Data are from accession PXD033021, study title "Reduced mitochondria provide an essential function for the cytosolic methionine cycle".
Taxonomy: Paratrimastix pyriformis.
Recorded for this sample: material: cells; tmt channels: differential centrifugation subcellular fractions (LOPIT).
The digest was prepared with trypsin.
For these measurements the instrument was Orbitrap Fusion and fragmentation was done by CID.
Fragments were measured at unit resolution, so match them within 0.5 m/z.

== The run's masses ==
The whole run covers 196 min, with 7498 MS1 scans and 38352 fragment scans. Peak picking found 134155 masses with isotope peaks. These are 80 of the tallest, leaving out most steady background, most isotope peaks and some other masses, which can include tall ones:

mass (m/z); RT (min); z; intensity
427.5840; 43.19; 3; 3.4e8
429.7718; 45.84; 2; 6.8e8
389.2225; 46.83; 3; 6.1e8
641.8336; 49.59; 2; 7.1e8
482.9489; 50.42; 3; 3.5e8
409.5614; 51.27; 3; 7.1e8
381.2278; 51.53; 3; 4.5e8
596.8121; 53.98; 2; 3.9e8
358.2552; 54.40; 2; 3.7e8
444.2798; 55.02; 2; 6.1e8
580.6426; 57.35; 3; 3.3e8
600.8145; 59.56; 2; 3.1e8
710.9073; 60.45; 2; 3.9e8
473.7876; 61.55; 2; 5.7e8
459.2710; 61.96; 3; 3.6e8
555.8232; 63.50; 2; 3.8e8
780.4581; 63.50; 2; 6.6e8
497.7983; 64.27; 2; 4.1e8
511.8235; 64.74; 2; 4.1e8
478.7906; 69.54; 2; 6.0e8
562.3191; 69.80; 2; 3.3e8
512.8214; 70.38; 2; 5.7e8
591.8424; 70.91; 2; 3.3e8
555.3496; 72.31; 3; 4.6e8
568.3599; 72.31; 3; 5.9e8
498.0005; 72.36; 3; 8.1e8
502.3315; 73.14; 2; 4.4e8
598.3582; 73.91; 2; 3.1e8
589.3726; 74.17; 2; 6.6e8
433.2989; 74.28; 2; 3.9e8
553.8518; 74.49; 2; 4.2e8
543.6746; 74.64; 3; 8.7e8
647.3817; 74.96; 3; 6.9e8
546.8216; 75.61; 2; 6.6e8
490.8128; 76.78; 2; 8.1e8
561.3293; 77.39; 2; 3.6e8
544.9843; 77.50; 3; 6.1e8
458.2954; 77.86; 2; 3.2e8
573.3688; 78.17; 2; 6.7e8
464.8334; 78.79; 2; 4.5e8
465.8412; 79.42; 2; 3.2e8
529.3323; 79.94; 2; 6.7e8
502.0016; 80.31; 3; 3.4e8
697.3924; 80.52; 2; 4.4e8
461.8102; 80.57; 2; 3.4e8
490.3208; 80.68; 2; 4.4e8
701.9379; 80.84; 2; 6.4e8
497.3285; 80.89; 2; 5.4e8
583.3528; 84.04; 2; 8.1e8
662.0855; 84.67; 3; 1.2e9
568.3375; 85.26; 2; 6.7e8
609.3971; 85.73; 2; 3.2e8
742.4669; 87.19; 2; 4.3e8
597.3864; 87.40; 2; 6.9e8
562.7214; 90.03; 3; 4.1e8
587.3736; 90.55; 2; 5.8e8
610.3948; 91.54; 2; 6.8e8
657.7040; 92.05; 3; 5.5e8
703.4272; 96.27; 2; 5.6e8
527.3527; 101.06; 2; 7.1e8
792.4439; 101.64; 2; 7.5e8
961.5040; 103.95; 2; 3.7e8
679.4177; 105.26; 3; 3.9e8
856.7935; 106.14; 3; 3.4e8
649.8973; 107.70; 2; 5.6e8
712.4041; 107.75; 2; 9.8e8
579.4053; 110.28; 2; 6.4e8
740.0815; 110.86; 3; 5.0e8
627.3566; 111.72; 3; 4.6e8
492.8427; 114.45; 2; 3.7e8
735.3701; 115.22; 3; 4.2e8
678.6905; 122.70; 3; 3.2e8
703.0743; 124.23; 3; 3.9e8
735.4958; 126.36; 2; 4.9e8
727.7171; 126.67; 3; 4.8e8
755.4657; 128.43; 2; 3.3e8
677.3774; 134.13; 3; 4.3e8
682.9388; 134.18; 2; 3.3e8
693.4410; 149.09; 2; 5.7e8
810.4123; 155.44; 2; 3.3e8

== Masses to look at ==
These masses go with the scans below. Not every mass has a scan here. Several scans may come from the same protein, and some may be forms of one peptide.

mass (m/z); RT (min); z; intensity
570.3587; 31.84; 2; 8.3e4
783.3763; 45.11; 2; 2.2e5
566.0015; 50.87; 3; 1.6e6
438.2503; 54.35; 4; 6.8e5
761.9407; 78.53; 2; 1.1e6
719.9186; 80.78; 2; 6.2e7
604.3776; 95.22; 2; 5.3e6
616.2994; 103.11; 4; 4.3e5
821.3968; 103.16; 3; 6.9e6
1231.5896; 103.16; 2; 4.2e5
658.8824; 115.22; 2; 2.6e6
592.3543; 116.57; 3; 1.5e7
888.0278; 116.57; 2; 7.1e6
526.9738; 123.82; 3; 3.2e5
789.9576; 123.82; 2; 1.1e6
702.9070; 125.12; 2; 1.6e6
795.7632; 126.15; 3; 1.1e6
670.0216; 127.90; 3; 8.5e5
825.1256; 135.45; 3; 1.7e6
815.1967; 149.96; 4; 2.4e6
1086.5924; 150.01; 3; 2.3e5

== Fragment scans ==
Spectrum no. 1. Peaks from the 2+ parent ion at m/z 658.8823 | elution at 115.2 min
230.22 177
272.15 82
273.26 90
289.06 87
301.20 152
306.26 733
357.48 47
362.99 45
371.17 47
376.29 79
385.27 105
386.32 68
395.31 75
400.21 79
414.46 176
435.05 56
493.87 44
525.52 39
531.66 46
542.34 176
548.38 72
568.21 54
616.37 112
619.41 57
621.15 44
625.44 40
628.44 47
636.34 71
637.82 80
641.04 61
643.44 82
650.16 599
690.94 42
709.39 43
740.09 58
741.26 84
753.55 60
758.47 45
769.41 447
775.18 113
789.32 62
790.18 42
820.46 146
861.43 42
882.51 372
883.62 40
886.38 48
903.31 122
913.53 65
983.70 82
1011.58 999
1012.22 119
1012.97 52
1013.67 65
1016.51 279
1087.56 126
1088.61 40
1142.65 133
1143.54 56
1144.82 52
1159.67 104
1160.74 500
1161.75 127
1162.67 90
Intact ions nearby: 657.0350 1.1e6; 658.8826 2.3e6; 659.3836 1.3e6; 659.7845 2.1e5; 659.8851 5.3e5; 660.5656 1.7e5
Ranked matches:
* [TMT6plex]-ALQNLLEMR, 0.99
Interpreted peaks: 306.26 -> y(2) +MR, 435.05 -> y(3) +E, 548.38 -> y(4) +L, 903.31 -> y(7) +QNL, 1016.51 -> y(8) +L, 301.20 -> b(1) +[TMT6plex]-A, 414.46 -> b(2) +L, 542.34 -> b(3) +Q, 769.41 -> b(5) +NL, 882.51 -> b(6) +L, 1011.58 -> b(7) +E, 1142.65 -> b(8) +M, 289.06 -> y(2)-NH3, 886.38 -> y(7)-NH3, 273.26 -> a(1), 628.44 -> a(4), 650.16 -> precursor-H2O²⁺, 883.62 -> b(6) M+1, 1143.54 -> b(8) M+1

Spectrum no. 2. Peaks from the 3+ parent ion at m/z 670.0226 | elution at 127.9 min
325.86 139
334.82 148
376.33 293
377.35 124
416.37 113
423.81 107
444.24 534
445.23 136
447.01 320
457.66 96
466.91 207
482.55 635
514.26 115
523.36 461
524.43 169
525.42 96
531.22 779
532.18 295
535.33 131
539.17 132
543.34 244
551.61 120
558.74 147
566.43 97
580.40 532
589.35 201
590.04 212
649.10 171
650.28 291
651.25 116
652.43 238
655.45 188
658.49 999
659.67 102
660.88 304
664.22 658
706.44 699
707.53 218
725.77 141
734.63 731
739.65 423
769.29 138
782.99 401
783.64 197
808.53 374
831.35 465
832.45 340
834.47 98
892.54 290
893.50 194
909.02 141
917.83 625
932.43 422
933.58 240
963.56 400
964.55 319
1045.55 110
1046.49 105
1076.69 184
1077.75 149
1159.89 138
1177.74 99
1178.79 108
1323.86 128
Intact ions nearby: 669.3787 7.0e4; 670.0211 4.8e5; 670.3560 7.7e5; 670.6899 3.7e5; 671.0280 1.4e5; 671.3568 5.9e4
Ranked matches:
* [TMT6plex]-SLLYWALTYHSPGDR, 0.99
Interpreted peaks: 444.24 -> y(4), 531.22 -> y(5) +S, 334.82 -> y(6)²⁺ +H, 831.35 -> y(7) +Y, 416.37 -> y(7)²⁺, 932.43 -> y(8) +T, 466.91 -> y(8)²⁺, 1045.55 -> y(9) +L, 523.36 -> y(9)²⁺, 558.74 -> y(10)²⁺ +A, 543.34 -> b(3) +[TMT6plex]-SLL, 706.44 -> b(4) +Y, 892.54 -> b(5) +W, 963.56 -> b(6) +A, 1076.69 -> b(7) +L, 539.17 -> b(7)²⁺, 1177.74 -> b(8) +T, 589.35 -> b(8)²⁺, 739.65 -> b(10)²⁺ +YH, 782.99 -> b(11)²⁺ +S, 917.83 -> b(14)²⁺ +PGD, 650.28 -> y(6)-H2O, 580.40 -> b(8)-H2O²⁺, 514.26 -> y(5)-NH3 or y(9)-H2O²⁺, 664.22 -> precursor-H2O³⁺, 445.23 -> y(4) M+1, 532.18 -> y(5) M+1, 707.53 -> b(4) M+1, 893.50 -> b(5) M+1, 933.58 -> y(8) M+1, 1077.75 -> b(7) M+1

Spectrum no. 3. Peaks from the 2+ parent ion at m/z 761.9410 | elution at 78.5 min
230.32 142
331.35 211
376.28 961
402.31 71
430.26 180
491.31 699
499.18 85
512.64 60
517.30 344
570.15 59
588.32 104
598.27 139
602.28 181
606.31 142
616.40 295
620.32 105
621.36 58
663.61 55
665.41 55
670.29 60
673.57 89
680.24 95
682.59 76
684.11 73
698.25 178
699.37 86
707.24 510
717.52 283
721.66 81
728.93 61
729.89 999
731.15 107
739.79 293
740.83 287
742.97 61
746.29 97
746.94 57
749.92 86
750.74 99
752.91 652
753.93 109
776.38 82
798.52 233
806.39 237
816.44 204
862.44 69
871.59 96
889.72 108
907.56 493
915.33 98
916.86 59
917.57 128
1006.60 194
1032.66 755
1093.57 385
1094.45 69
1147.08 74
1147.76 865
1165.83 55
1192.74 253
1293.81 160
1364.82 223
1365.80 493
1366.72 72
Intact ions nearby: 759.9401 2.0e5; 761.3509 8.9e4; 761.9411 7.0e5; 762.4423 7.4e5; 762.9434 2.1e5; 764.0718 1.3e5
Ranked matches:
* [TMT6plex]-TVSVTVTDDK[TMT6plex], 0.99
Interpreted peaks: 376.28 -> y(1) +K[TMT6plex], 491.31 -> y(2) +D, 606.31 -> y(3) +D, 707.24 -> y(4) +T, 806.39 -> y(5) +V, 907.56 -> y(6) +T, 1006.60 -> y(7) +V, 1093.57 -> y(8) +S, 1192.74 -> y(9) +V, 331.35 -> b(1) +[TMT6plex]-T, 430.26 -> b(2) +V, 517.30 -> b(3) +S, 616.40 -> b(4) +V, 717.52 -> b(5) +T, 816.44 -> b(6) +V, 917.57 -> b(7) +T, 1032.66 -> b(8) +D, 1147.76 -> b(9) +D, 499.18 -> b(3)-H2O, 598.27 -> b(4)-H2O, 798.52 -> b(6)-H2O, 402.31 -> a(2), 588.32 -> a(4) or y(3)-H2O, 752.91 -> precursor-H2O²⁺, 1094.45 -> y(8) M+1

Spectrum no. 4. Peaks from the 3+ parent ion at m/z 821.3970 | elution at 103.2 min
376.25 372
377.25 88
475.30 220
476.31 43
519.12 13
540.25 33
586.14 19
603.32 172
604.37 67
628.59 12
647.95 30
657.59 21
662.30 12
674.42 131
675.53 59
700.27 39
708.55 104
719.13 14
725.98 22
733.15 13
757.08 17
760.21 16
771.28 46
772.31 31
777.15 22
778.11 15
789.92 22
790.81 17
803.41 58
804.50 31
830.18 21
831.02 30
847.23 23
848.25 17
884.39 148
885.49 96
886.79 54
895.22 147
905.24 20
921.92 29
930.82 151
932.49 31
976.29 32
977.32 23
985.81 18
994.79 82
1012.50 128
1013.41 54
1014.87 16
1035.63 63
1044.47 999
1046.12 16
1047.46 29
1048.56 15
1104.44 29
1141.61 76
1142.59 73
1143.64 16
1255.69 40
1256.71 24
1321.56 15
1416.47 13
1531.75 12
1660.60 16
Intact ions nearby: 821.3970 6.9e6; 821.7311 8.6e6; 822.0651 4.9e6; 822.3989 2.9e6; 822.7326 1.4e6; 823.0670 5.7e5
Ranked matches:
* [TMT6plex]-FYC[Carbamidomethyl]ALQENC[Carbamidomethyl]DEEAQVK[TMT6plex], 0.99
Interpreted peaks: 376.25 -> y(1) +K[TMT6plex], 475.30 -> y(2) +V, 603.32 -> y(3) +Q, 674.42 -> y(4) +A, 803.41 -> y(5) +E, 932.49 -> y(6) +E, 1047.46 -> y(7) +D, 1321.56 -> y(9) +NC[Carbamidomethyl], 725.98 -> y(10)²⁺ +E, 789.92 -> y(11)²⁺ +Q, 540.25 -> b(2) +[TMT6plex]-FY, 700.27 -> b(3) +C[Carbamidomethyl], 771.28 -> b(4) +A, 884.39 -> b(5) +L, 1012.50 -> b(6) +Q, 1141.61 -> b(7) +E, 1255.69 -> b(8) +N, 708.55 -> b(9)²⁺ +C[Carbamidomethyl], 895.22 -> b(12)²⁺ +DEE, 930.82 -> b(13)²⁺ +A, 994.79 -> b(14)²⁺ +Q, 476.31 -> y(2) M+1, 675.53 -> y(4) M+1, 804.50 -> y(5) M+1, 885.49 -> b(5) M+1, 1013.41 -> b(6) M+1, 1048.56 -> y(7) M+1, 1256.71 -> b(8) M+1

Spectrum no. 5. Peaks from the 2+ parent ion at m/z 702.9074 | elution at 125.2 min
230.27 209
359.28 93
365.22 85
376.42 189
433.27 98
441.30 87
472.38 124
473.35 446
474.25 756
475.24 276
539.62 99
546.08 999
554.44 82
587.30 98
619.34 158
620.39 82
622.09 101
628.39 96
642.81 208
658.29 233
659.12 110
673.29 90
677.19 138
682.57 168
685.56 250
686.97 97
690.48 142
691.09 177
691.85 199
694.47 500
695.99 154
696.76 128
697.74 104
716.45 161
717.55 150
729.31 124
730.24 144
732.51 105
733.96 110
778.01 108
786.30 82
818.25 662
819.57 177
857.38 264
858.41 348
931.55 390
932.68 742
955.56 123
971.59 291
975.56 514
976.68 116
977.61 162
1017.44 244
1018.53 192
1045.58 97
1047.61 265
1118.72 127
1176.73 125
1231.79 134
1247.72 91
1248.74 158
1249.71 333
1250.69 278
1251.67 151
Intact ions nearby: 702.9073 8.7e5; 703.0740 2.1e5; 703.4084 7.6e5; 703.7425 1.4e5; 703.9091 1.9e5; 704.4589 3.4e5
Ranked matches:
* [TMT6plex]-EDLAAQIFLR, 0.75
Interpreted peaks: 818.25 -> y(7), 931.55 -> y(8) +L, 359.28 -> b(1) +[TMT6plex]-E, 474.25 -> b(2) +D, 587.30 -> b(3) +L, 658.29 -> b(4) +A, 729.31 -> b(5) +A, 857.38 -> b(6) +Q, 475.24 -> b(2) M+1, 659.12 -> b(4) M+1

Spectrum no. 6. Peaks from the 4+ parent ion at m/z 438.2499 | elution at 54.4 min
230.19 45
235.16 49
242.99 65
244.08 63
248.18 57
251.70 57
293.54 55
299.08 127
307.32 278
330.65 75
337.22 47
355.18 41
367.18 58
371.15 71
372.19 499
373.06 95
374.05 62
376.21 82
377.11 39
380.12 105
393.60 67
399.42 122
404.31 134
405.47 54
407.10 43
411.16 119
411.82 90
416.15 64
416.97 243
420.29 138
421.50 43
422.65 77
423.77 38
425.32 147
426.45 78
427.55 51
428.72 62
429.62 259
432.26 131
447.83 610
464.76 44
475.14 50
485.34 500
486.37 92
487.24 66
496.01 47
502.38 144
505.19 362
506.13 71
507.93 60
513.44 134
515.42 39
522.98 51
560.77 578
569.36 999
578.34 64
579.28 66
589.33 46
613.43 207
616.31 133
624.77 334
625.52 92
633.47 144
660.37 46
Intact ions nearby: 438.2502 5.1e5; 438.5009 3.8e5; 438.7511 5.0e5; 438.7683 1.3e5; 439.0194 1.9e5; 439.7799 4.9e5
Ranked matches:
* [TMT6plex]-AALQQDPHHFK[TMT6plex], 0.95
Interpreted peaks: 376.21 -> y(1) +K[TMT6plex], 660.37 -> y(3) +HF, 399.42 -> y(4)²⁺ +H, 447.83 -> y(5)²⁺ +P, 299.08 -> y(5)³⁺, 505.19 -> y(6)²⁺ +D, 569.36 -> y(7)²⁺ +Q, 380.12 -> y(7)³⁺, 633.47 -> y(8)²⁺ +Q, 372.19 -> b(2) +[TMT6plex]-AA, 485.34 -> b(3) +L, 613.43 -> b(4) +Q, 373.06 -> b(2) M+1, 486.37 -> b(3) M+1

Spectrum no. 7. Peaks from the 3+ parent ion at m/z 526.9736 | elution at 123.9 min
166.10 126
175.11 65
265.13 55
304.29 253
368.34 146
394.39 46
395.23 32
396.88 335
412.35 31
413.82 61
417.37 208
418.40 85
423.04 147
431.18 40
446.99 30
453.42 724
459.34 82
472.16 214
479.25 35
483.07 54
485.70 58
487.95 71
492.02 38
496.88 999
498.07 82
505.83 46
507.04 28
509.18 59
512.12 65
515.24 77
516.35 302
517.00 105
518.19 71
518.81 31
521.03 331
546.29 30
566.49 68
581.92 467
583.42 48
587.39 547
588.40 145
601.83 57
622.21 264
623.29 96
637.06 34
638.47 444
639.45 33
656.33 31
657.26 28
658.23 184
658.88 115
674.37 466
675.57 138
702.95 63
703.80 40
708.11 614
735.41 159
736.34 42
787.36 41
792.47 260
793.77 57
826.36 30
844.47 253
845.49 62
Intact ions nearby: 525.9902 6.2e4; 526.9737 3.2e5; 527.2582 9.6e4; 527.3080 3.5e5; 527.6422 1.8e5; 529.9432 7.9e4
Ranked matches:
* [TMT6plex]-SAAYIGLSGLLER, 0.99
Interpreted peaks: 175.11 -> y(1) +R, 304.29 -> y(2) +E, 417.37 -> y(3) +L, 587.39 -> y(5) +GL, 674.37 -> y(6) +S, 394.39 -> y(7)²⁺ +L, 844.47 -> y(8) +G, 423.04 -> y(8)²⁺, 479.25 -> y(9)²⁺ +I, 459.34 -> b(3) +[TMT6plex]-SAA, 622.21 -> b(4) +Y, 735.41 -> b(5) +I, 368.34 -> b(5)²⁺, 792.47 -> b(6) +G, 396.88 -> b(6)²⁺, 453.42 -> b(7)²⁺ +L, 496.88 -> b(8)²⁺ +S, 581.92 -> b(10)²⁺ +GL, 638.47 -> b(11)²⁺ +L, 702.95 -> b(12)²⁺ +E, 656.33 -> y(6)-H2O, 516.35 -> b(9)-H2O²⁺, 521.03 -> precursor-H2O³⁺, 588.40 -> y(5) M+1, 623.29 -> b(4) M+1, 736.34 -> b(5) M+1, 845.49 -> y(8) M+1

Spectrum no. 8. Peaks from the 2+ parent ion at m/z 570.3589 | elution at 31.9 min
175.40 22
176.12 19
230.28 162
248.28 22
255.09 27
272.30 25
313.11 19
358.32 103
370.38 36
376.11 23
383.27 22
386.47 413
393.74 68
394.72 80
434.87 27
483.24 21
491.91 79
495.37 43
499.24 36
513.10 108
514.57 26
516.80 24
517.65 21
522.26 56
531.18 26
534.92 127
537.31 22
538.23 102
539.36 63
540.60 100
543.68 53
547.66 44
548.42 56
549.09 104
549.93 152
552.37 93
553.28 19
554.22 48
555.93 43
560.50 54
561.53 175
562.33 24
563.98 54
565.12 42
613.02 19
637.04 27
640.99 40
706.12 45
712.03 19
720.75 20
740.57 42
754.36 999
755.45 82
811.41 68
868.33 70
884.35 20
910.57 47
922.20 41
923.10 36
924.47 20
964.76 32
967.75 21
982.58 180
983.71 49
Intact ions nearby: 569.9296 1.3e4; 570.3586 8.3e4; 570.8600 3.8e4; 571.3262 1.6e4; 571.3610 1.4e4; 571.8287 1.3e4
Ranked matches:
* [TMT6plex]-VLAGGQLPR, 0.55
Interpreted peaks: 811.41 -> y(8), 868.33 -> b(7), 552.37 -> b(4)-H2O, 513.10 -> y(4) or b(3), 561.53 -> precursor-H2O²⁺

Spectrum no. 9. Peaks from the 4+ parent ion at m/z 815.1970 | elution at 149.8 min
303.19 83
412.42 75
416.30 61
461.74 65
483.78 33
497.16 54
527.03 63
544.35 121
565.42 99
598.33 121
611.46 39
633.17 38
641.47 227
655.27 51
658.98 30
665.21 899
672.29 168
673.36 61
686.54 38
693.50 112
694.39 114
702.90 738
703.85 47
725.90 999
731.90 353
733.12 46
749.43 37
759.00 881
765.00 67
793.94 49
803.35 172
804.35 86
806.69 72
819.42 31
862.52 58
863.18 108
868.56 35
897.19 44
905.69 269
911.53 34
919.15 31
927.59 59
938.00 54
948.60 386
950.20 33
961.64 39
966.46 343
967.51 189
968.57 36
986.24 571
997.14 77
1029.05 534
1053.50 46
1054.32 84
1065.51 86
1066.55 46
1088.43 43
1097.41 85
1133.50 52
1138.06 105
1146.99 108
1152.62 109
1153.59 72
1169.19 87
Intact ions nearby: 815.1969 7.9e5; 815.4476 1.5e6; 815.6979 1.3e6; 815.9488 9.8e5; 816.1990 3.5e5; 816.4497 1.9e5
Ranked matches:
* [TMT6plex]-DVLEHVALDK[TMT6plex]DVEALSVYMQQLQR, 0.99
Interpreted peaks: 303.19 -> y(2) +QR, 544.35 -> y(4) +QL, 672.29 -> y(5) +Q, 803.35 -> y(6) +M, 966.46 -> y(7) +Y, 483.78 -> y(7)²⁺, 1065.51 -> y(8) +V, 1152.62 -> y(9) +S, 686.54 -> b(4), 461.74 -> b(6)²⁺ +HV, 611.46 -> b(9)²⁺ +ALD, 897.19 -> b(12)²⁺ +K[TMT6plex]DV, 961.64 -> b(13)²⁺ +E, 641.47 -> b(13)³⁺, 997.14 -> b(14)²⁺ +A, 665.21 -> b(14)³⁺, 1053.50 -> b(15)²⁺ +L, 702.90 -> b(15)³⁺, 1097.41 -> b(16)²⁺ +S, 731.90 -> b(16)³⁺, 1146.99 -> b(17)²⁺ +V, 863.18 -> b(19)³⁺ +YM, 905.69 -> b(20)³⁺ +Q, 986.24 -> b(22)³⁺ +QL, 948.60 -> y(7)-H2O or b(21)³⁺, 1138.06 -> b(17)-H2O²⁺ or b(17)-NH3²⁺, 673.36 -> y(5) M+1, 804.35 -> y(6) M+1, 967.51 -> y(7) M+1, 1066.55 -> y(8) M+1, 1153.59 -> y(9) M+1

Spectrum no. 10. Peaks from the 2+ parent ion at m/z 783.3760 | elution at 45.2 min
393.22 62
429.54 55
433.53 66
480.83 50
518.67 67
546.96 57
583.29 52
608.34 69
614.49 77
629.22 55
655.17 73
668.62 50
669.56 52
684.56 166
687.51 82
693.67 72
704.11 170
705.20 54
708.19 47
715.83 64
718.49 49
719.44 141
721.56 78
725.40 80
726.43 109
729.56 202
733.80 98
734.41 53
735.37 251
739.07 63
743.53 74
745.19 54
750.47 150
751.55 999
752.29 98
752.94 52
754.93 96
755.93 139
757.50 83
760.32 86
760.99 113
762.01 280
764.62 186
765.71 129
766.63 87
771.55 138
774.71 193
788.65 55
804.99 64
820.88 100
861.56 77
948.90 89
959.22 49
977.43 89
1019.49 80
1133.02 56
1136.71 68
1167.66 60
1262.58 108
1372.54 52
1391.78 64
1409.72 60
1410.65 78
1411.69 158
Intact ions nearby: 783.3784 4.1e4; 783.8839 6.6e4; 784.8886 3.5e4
Ranked matches:
* [TMT6plex]-AESSTGSGAPGMER, 0.90
Interpreted peaks: 977.43 -> b(9), 1262.58 -> b(12) +PGM, 1391.78 -> b(13) +E, 687.51 -> b(5)-H2O, 734.41 -> a(6)

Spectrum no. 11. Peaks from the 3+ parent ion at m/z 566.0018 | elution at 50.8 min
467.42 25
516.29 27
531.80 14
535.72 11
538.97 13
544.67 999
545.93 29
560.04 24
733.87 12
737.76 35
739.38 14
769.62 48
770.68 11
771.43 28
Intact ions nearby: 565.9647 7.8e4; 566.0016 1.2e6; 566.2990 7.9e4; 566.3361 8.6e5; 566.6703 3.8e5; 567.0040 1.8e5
Ranked matches:
* [TMT6plex]-QM[Oxidation]EESIK[TMT6plex]K[TMT6plex], 0.90
Interpreted peaks: 467.42 -> y(4)²⁺, 560.04 -> precursor-H2O³⁺

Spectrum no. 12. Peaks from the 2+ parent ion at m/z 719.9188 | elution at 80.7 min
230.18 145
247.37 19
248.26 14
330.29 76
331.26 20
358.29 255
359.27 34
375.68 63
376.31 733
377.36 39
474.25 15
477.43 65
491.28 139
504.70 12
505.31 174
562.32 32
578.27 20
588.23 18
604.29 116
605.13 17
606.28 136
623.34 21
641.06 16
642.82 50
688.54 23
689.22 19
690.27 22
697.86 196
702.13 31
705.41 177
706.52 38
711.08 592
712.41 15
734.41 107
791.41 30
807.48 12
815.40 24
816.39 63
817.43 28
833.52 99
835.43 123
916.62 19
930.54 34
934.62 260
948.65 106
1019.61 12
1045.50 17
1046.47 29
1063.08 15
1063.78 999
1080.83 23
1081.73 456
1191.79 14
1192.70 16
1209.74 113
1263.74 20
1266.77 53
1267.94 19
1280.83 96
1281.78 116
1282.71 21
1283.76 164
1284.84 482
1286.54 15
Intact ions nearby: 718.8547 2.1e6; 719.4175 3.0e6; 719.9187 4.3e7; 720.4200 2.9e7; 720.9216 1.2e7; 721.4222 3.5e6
Ranked matches:
* [TMT6plex]-FNLQTTEK[TMT6plex], 0.35
* [TMT6plex]-FNQLTTEK[TMT6plex], 0.35
The order of two neighbouring residues is in doubt.
Interpreted peaks (best match): 376.31 -> y(1) +K[TMT6plex], 505.31 -> y(2) +E, 606.28 -> y(3) +T, 835.43 -> y(5) +QT, 948.65 -> y(6) +L, 491.28 -> b(2) +[TMT6plex]-FN, 604.29 -> b(3) +L, 833.52 -> b(5) +QT, 934.62 -> b(6) +T, 1063.78 -> b(7) +E, 358.29 -> y(1)-H2O, 690.27 -> y(4)-NH3, 930.54 -> y(6)-H2O, 815.40 -> b(5)-H2O, 816.39 -> b(5)-NH3, 1046.47 -> b(7)-NH3, 711.08 -> precursor-H2O²⁺, 605.13 -> b(3) M+1

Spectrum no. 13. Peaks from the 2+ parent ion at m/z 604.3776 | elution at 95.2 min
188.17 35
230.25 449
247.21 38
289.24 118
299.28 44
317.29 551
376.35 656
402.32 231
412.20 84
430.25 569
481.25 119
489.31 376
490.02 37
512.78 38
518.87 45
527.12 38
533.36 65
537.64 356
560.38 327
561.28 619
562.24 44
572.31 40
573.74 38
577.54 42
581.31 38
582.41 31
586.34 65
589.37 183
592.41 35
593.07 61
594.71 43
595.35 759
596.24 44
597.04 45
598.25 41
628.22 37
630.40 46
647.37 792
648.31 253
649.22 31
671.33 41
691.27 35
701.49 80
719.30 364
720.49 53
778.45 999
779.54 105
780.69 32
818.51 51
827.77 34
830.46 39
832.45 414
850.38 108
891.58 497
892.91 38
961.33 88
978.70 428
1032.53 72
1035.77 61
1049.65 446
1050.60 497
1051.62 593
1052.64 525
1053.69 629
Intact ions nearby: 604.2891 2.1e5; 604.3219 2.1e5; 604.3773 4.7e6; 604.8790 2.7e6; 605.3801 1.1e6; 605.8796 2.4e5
Ranked matches:
* [TMT6plex]-SIMSALK[TMT6plex], 0.99
Interpreted peaks: 376.35 -> y(1) +K[TMT6plex], 489.31 -> y(2) +L, 560.38 -> y(3) +A, 647.37 -> y(4) +S, 778.45 -> y(5) +M, 891.58 -> y(6) +I, 317.29 -> b(1) +[TMT6plex]-S, 430.25 -> b(2) +I, 561.28 -> b(3) +M, 719.30 -> b(5) +SA, 832.45 -> b(6) +L, 412.20 -> b(2)-H2O, 701.49 -> b(5)-H2O, 289.24 -> a(1), 402.32 -> a(2), 533.36 -> a(3), 595.35 -> precursor-H2O²⁺, 562.24 -> b(3) M+1, 720.49 -> b(5) M+1, 779.54 -> y(5) M+1

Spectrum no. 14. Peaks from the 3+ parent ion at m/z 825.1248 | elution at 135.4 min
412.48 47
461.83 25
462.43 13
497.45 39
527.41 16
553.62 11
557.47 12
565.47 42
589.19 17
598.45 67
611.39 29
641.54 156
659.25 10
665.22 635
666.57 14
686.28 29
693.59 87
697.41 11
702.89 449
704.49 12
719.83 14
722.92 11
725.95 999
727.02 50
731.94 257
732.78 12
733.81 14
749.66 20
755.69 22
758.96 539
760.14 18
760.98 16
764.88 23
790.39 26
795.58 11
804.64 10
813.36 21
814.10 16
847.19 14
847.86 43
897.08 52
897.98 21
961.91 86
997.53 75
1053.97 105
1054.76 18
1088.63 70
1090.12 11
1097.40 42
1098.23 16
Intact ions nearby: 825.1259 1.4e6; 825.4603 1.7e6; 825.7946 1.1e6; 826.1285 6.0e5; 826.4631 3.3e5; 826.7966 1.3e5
Compared with scan 9, the neutral mass is about 784.41 Da lighter. Shared peaks include scan 9's b(9)²⁺, b(12)²⁺, b(13)²⁺, b(13)³⁺, b(14)³⁺, b(15)²⁺, b(15)³⁺ and b(16)²⁺.
Ranked matches:
* [TMT6plex]-DVLEHVALDK[TMT6plex]DVEALSVY, 0.99
Interpreted peaks: 686.28 -> b(4), 412.48 -> b(5)²⁺ +H, 461.83 -> b(6)²⁺ +V, 497.45 -> b(7)²⁺ +A, 611.39 -> b(9)²⁺ +LD, 897.08 -> b(12)²⁺ +K[TMT6plex]DV, 961.91 -> b(13)²⁺ +E, 641.54 -> b(13)³⁺, 665.22 -> b(14)³⁺ +A, 1053.97 -> b(15)²⁺ +L, 702.89 -> b(15)³⁺, 1097.40 -> b(16)²⁺ +S, 731.94 -> b(16)³⁺ or y(11)-H2O²⁺

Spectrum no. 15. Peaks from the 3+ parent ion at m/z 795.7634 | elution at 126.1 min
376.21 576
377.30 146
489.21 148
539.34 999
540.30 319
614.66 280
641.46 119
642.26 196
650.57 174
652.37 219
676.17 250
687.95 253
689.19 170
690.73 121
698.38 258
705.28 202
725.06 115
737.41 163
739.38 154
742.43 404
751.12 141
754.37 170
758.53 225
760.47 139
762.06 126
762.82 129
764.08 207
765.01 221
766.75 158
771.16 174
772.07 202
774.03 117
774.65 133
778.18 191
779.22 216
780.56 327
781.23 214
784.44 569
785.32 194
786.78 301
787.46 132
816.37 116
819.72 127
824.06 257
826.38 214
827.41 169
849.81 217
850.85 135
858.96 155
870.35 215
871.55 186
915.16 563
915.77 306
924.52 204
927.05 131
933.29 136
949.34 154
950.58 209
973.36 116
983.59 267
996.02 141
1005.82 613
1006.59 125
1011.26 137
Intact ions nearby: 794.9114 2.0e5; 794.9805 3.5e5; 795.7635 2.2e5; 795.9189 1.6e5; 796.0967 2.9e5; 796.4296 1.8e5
Ranked matches:
* [TMT6plex]-QNLGEVLGGDSLM[Oxidation]SSLYK[TMT6plex], 0.99
Interpreted peaks: 376.21 -> y(1) +K[TMT6plex], 539.34 -> y(2) +Y, 652.37 -> y(3) +L, 739.38 -> y(4) +S, 826.38 -> y(5) +S, 973.36 -> y(6) +M[Oxidation], 758.53 -> y(12)²⁺, 642.26 -> b(4), 870.35 -> b(6) +EV, 983.59 -> b(7) +L, 650.57 -> b(11)²⁺, 780.56 -> b(13)²⁺ +LM[Oxidation], 824.06 -> b(14)²⁺ +S, 1005.82 -> b(17)²⁺ +SLY, 754.37 -> b(5)-NH3, 915.16 -> b(16)-H2O²⁺, 377.30 -> y(1) M+1, 540.30 -> y(2) M+1

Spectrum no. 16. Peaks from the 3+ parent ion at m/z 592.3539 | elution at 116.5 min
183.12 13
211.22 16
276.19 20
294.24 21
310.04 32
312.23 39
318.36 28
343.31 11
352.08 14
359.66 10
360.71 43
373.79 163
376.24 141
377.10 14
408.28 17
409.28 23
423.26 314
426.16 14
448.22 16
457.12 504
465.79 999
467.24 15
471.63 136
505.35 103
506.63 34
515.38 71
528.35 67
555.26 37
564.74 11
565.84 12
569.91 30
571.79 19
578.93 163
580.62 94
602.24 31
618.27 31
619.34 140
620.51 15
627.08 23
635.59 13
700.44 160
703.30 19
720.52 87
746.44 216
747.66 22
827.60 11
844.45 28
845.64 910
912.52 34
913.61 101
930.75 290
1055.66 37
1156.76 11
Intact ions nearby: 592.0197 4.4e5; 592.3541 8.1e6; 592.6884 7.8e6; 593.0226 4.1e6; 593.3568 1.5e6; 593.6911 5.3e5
Ranked matches:
* [TMT6plex]-IQFQVPLTNEK[TMT6plex], 0.99
Interpreted peaks: 376.24 -> y(1) +K[TMT6plex], 505.35 -> y(2) +E, 619.34 -> y(3) +N, 720.52 -> y(4) +T, 360.71 -> y(4)²⁺, 930.75 -> y(6) +PL, 465.79 -> y(6)²⁺, 515.38 -> y(7)²⁺ +V, 618.27 -> b(3) +[TMT6plex]-IQF, 746.44 -> b(4) +Q, 373.79 -> b(4)²⁺, 845.64 -> b(5) +V, 423.26 -> b(5)²⁺, 1055.66 -> b(7) +PL, 528.35 -> b(7)²⁺, 1156.76 -> b(8) +T, 578.93 -> b(8)²⁺, 700.44 -> b(10)²⁺ +NE, 602.24 -> y(3)-NH3, 912.52 -> y(6)-H2O, 913.61 -> y(6)-NH3, 569.91 -> b(8)-H2O²⁺, 627.08 -> b(9)-H2O²⁺, 471.63 -> b(6)²⁺ or b(2), 377.10 -> y(1) M+1, 620.51 -> y(3) M+1

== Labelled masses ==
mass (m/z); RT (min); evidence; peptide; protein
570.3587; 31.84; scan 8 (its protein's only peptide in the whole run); [TMT6plex]-VLAGGQLPR (uncertain); EGF-like domain-containing protein (A0ABQ8UBX0), if the peptide is right (rests on one peptide)
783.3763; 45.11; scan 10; [TMT6plex]-AESSTGSGAPGMER; Ubiquitin-like 1-activating enzyme E1 A (A0ABQ8UAK3)
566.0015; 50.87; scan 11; [TMT6plex]-QM[Oxidation]EESIK[TMT6plex]K[TMT6plex]; L-type lectin-like domain-containing protein (A0ABQ8URN2)
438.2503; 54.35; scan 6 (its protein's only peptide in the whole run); [TMT6plex]-AALQQDPHHFK[TMT6plex]; SET domain-containing protein (A0ABQ8UK44) (rests on one peptide)
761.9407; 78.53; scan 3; [TMT6plex]-TVSVTVTDDK[TMT6plex]; Uncharacterized protein (A0ABQ8UXD9)
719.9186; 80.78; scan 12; [TMT6plex]-FNLQTTEK[TMT6plex] (only a guess); -
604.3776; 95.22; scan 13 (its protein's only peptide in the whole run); [TMT6plex]-SIMSALK[TMT6plex]; Uncharacterized protein (A0ABQ8V105) (rests on one peptide)
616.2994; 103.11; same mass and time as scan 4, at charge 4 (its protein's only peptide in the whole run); [TMT6plex]-FYC[Carbamidomethyl]ALQENC[Carbamidomethyl]DEEAQVK[TMT6plex]; Uncharacterized protein (A0ABQ8UMV0) (rests on one peptide)
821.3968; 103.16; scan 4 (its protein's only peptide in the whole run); [TMT6plex]-FYC[Carbamidomethyl]ALQENC[Carbamidomethyl]DEEAQVK[TMT6plex]; Uncharacterized protein (A0ABQ8UMV0) (rests on one peptide)
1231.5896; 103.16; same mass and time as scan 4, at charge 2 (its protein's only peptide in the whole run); [TMT6plex]-FYC[Carbamidomethyl]ALQENC[Carbamidomethyl]DEEAQVK[TMT6plex]; Uncharacterized protein (A0ABQ8UMV0) (rests on one peptide)
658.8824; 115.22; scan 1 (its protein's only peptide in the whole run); [TMT6plex]-ALQNLLEMR; Dynein assembly factor 3 (A0ABQ8UBP4) (rests on one peptide)
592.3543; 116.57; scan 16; [TMT6plex]-IQFQVPLTNEK[TMT6plex]; Transmembrane 9 superfamily member (A0ABQ8UQ47)
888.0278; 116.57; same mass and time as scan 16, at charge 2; [TMT6plex]-IQFQVPLTNEK[TMT6plex]; Transmembrane 9 superfamily member (A0ABQ8UQ47)
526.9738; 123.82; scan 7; [TMT6plex]-SAAYIGLSGLLER; Uncharacterized protein (A0ABQ8UXD9)
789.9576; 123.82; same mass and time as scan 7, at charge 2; [TMT6plex]-SAAYIGLSGLLER; Uncharacterized protein (A0ABQ8UXD9)
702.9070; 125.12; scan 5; [TMT6plex]-EDLAAQIFLR (uncertain); Ubiquitin-like 1-activating enzyme E1 A (A0ABQ8UAK3), if the peptide is right
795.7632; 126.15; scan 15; [TMT6plex]-QNLGEVLGGDSLM[Oxidation]SSLYK[TMT6plex]; Transmembrane 9 superfamily member (A0ABQ8UQ47)
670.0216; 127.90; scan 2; [TMT6plex]-SLLYWALTYHSPGDR; Uncharacterized protein (A0ABQ8UXD9)
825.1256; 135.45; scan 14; [TMT6plex]-DVLEHVALDK[TMT6plex]DVEALSVY; L-type lectin-like domain-containing protein (A0ABQ8URN2)
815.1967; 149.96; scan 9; [TMT6plex]-DVLEHVALDK[TMT6plex]DVEALSVYMQQLQR; L-type lectin-like domain-containing protein (A0ABQ8URN2)
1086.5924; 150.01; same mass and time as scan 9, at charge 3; [TMT6plex]-DVLEHVALDK[TMT6plex]DVEALSVYMQQLQR; L-type lectin-like domain-containing protein (A0ABQ8URN2)

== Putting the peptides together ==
- Scans 2, 3 and 7: 3 peptides of Uncharacterized protein (PAPYR_804, A0ABQ8UXD9). These scans cover residues 54-63, 145-159 and 249-261 of its 324 residues.
- Scans 9, 11 and 14: 3 peptides of L-type lectin-like domain-containing protein (PAPYR_3401, A0ABQ8URN2). These scans cover residues 366-389 and 459-466 of its 502 residues.
- Scans 15 and 16: 2 peptides of Transmembrane 9 superfamily member (PAPYR_2327, A0ABQ8UQ47). These scans cover residues 69-97 of its 592 residues.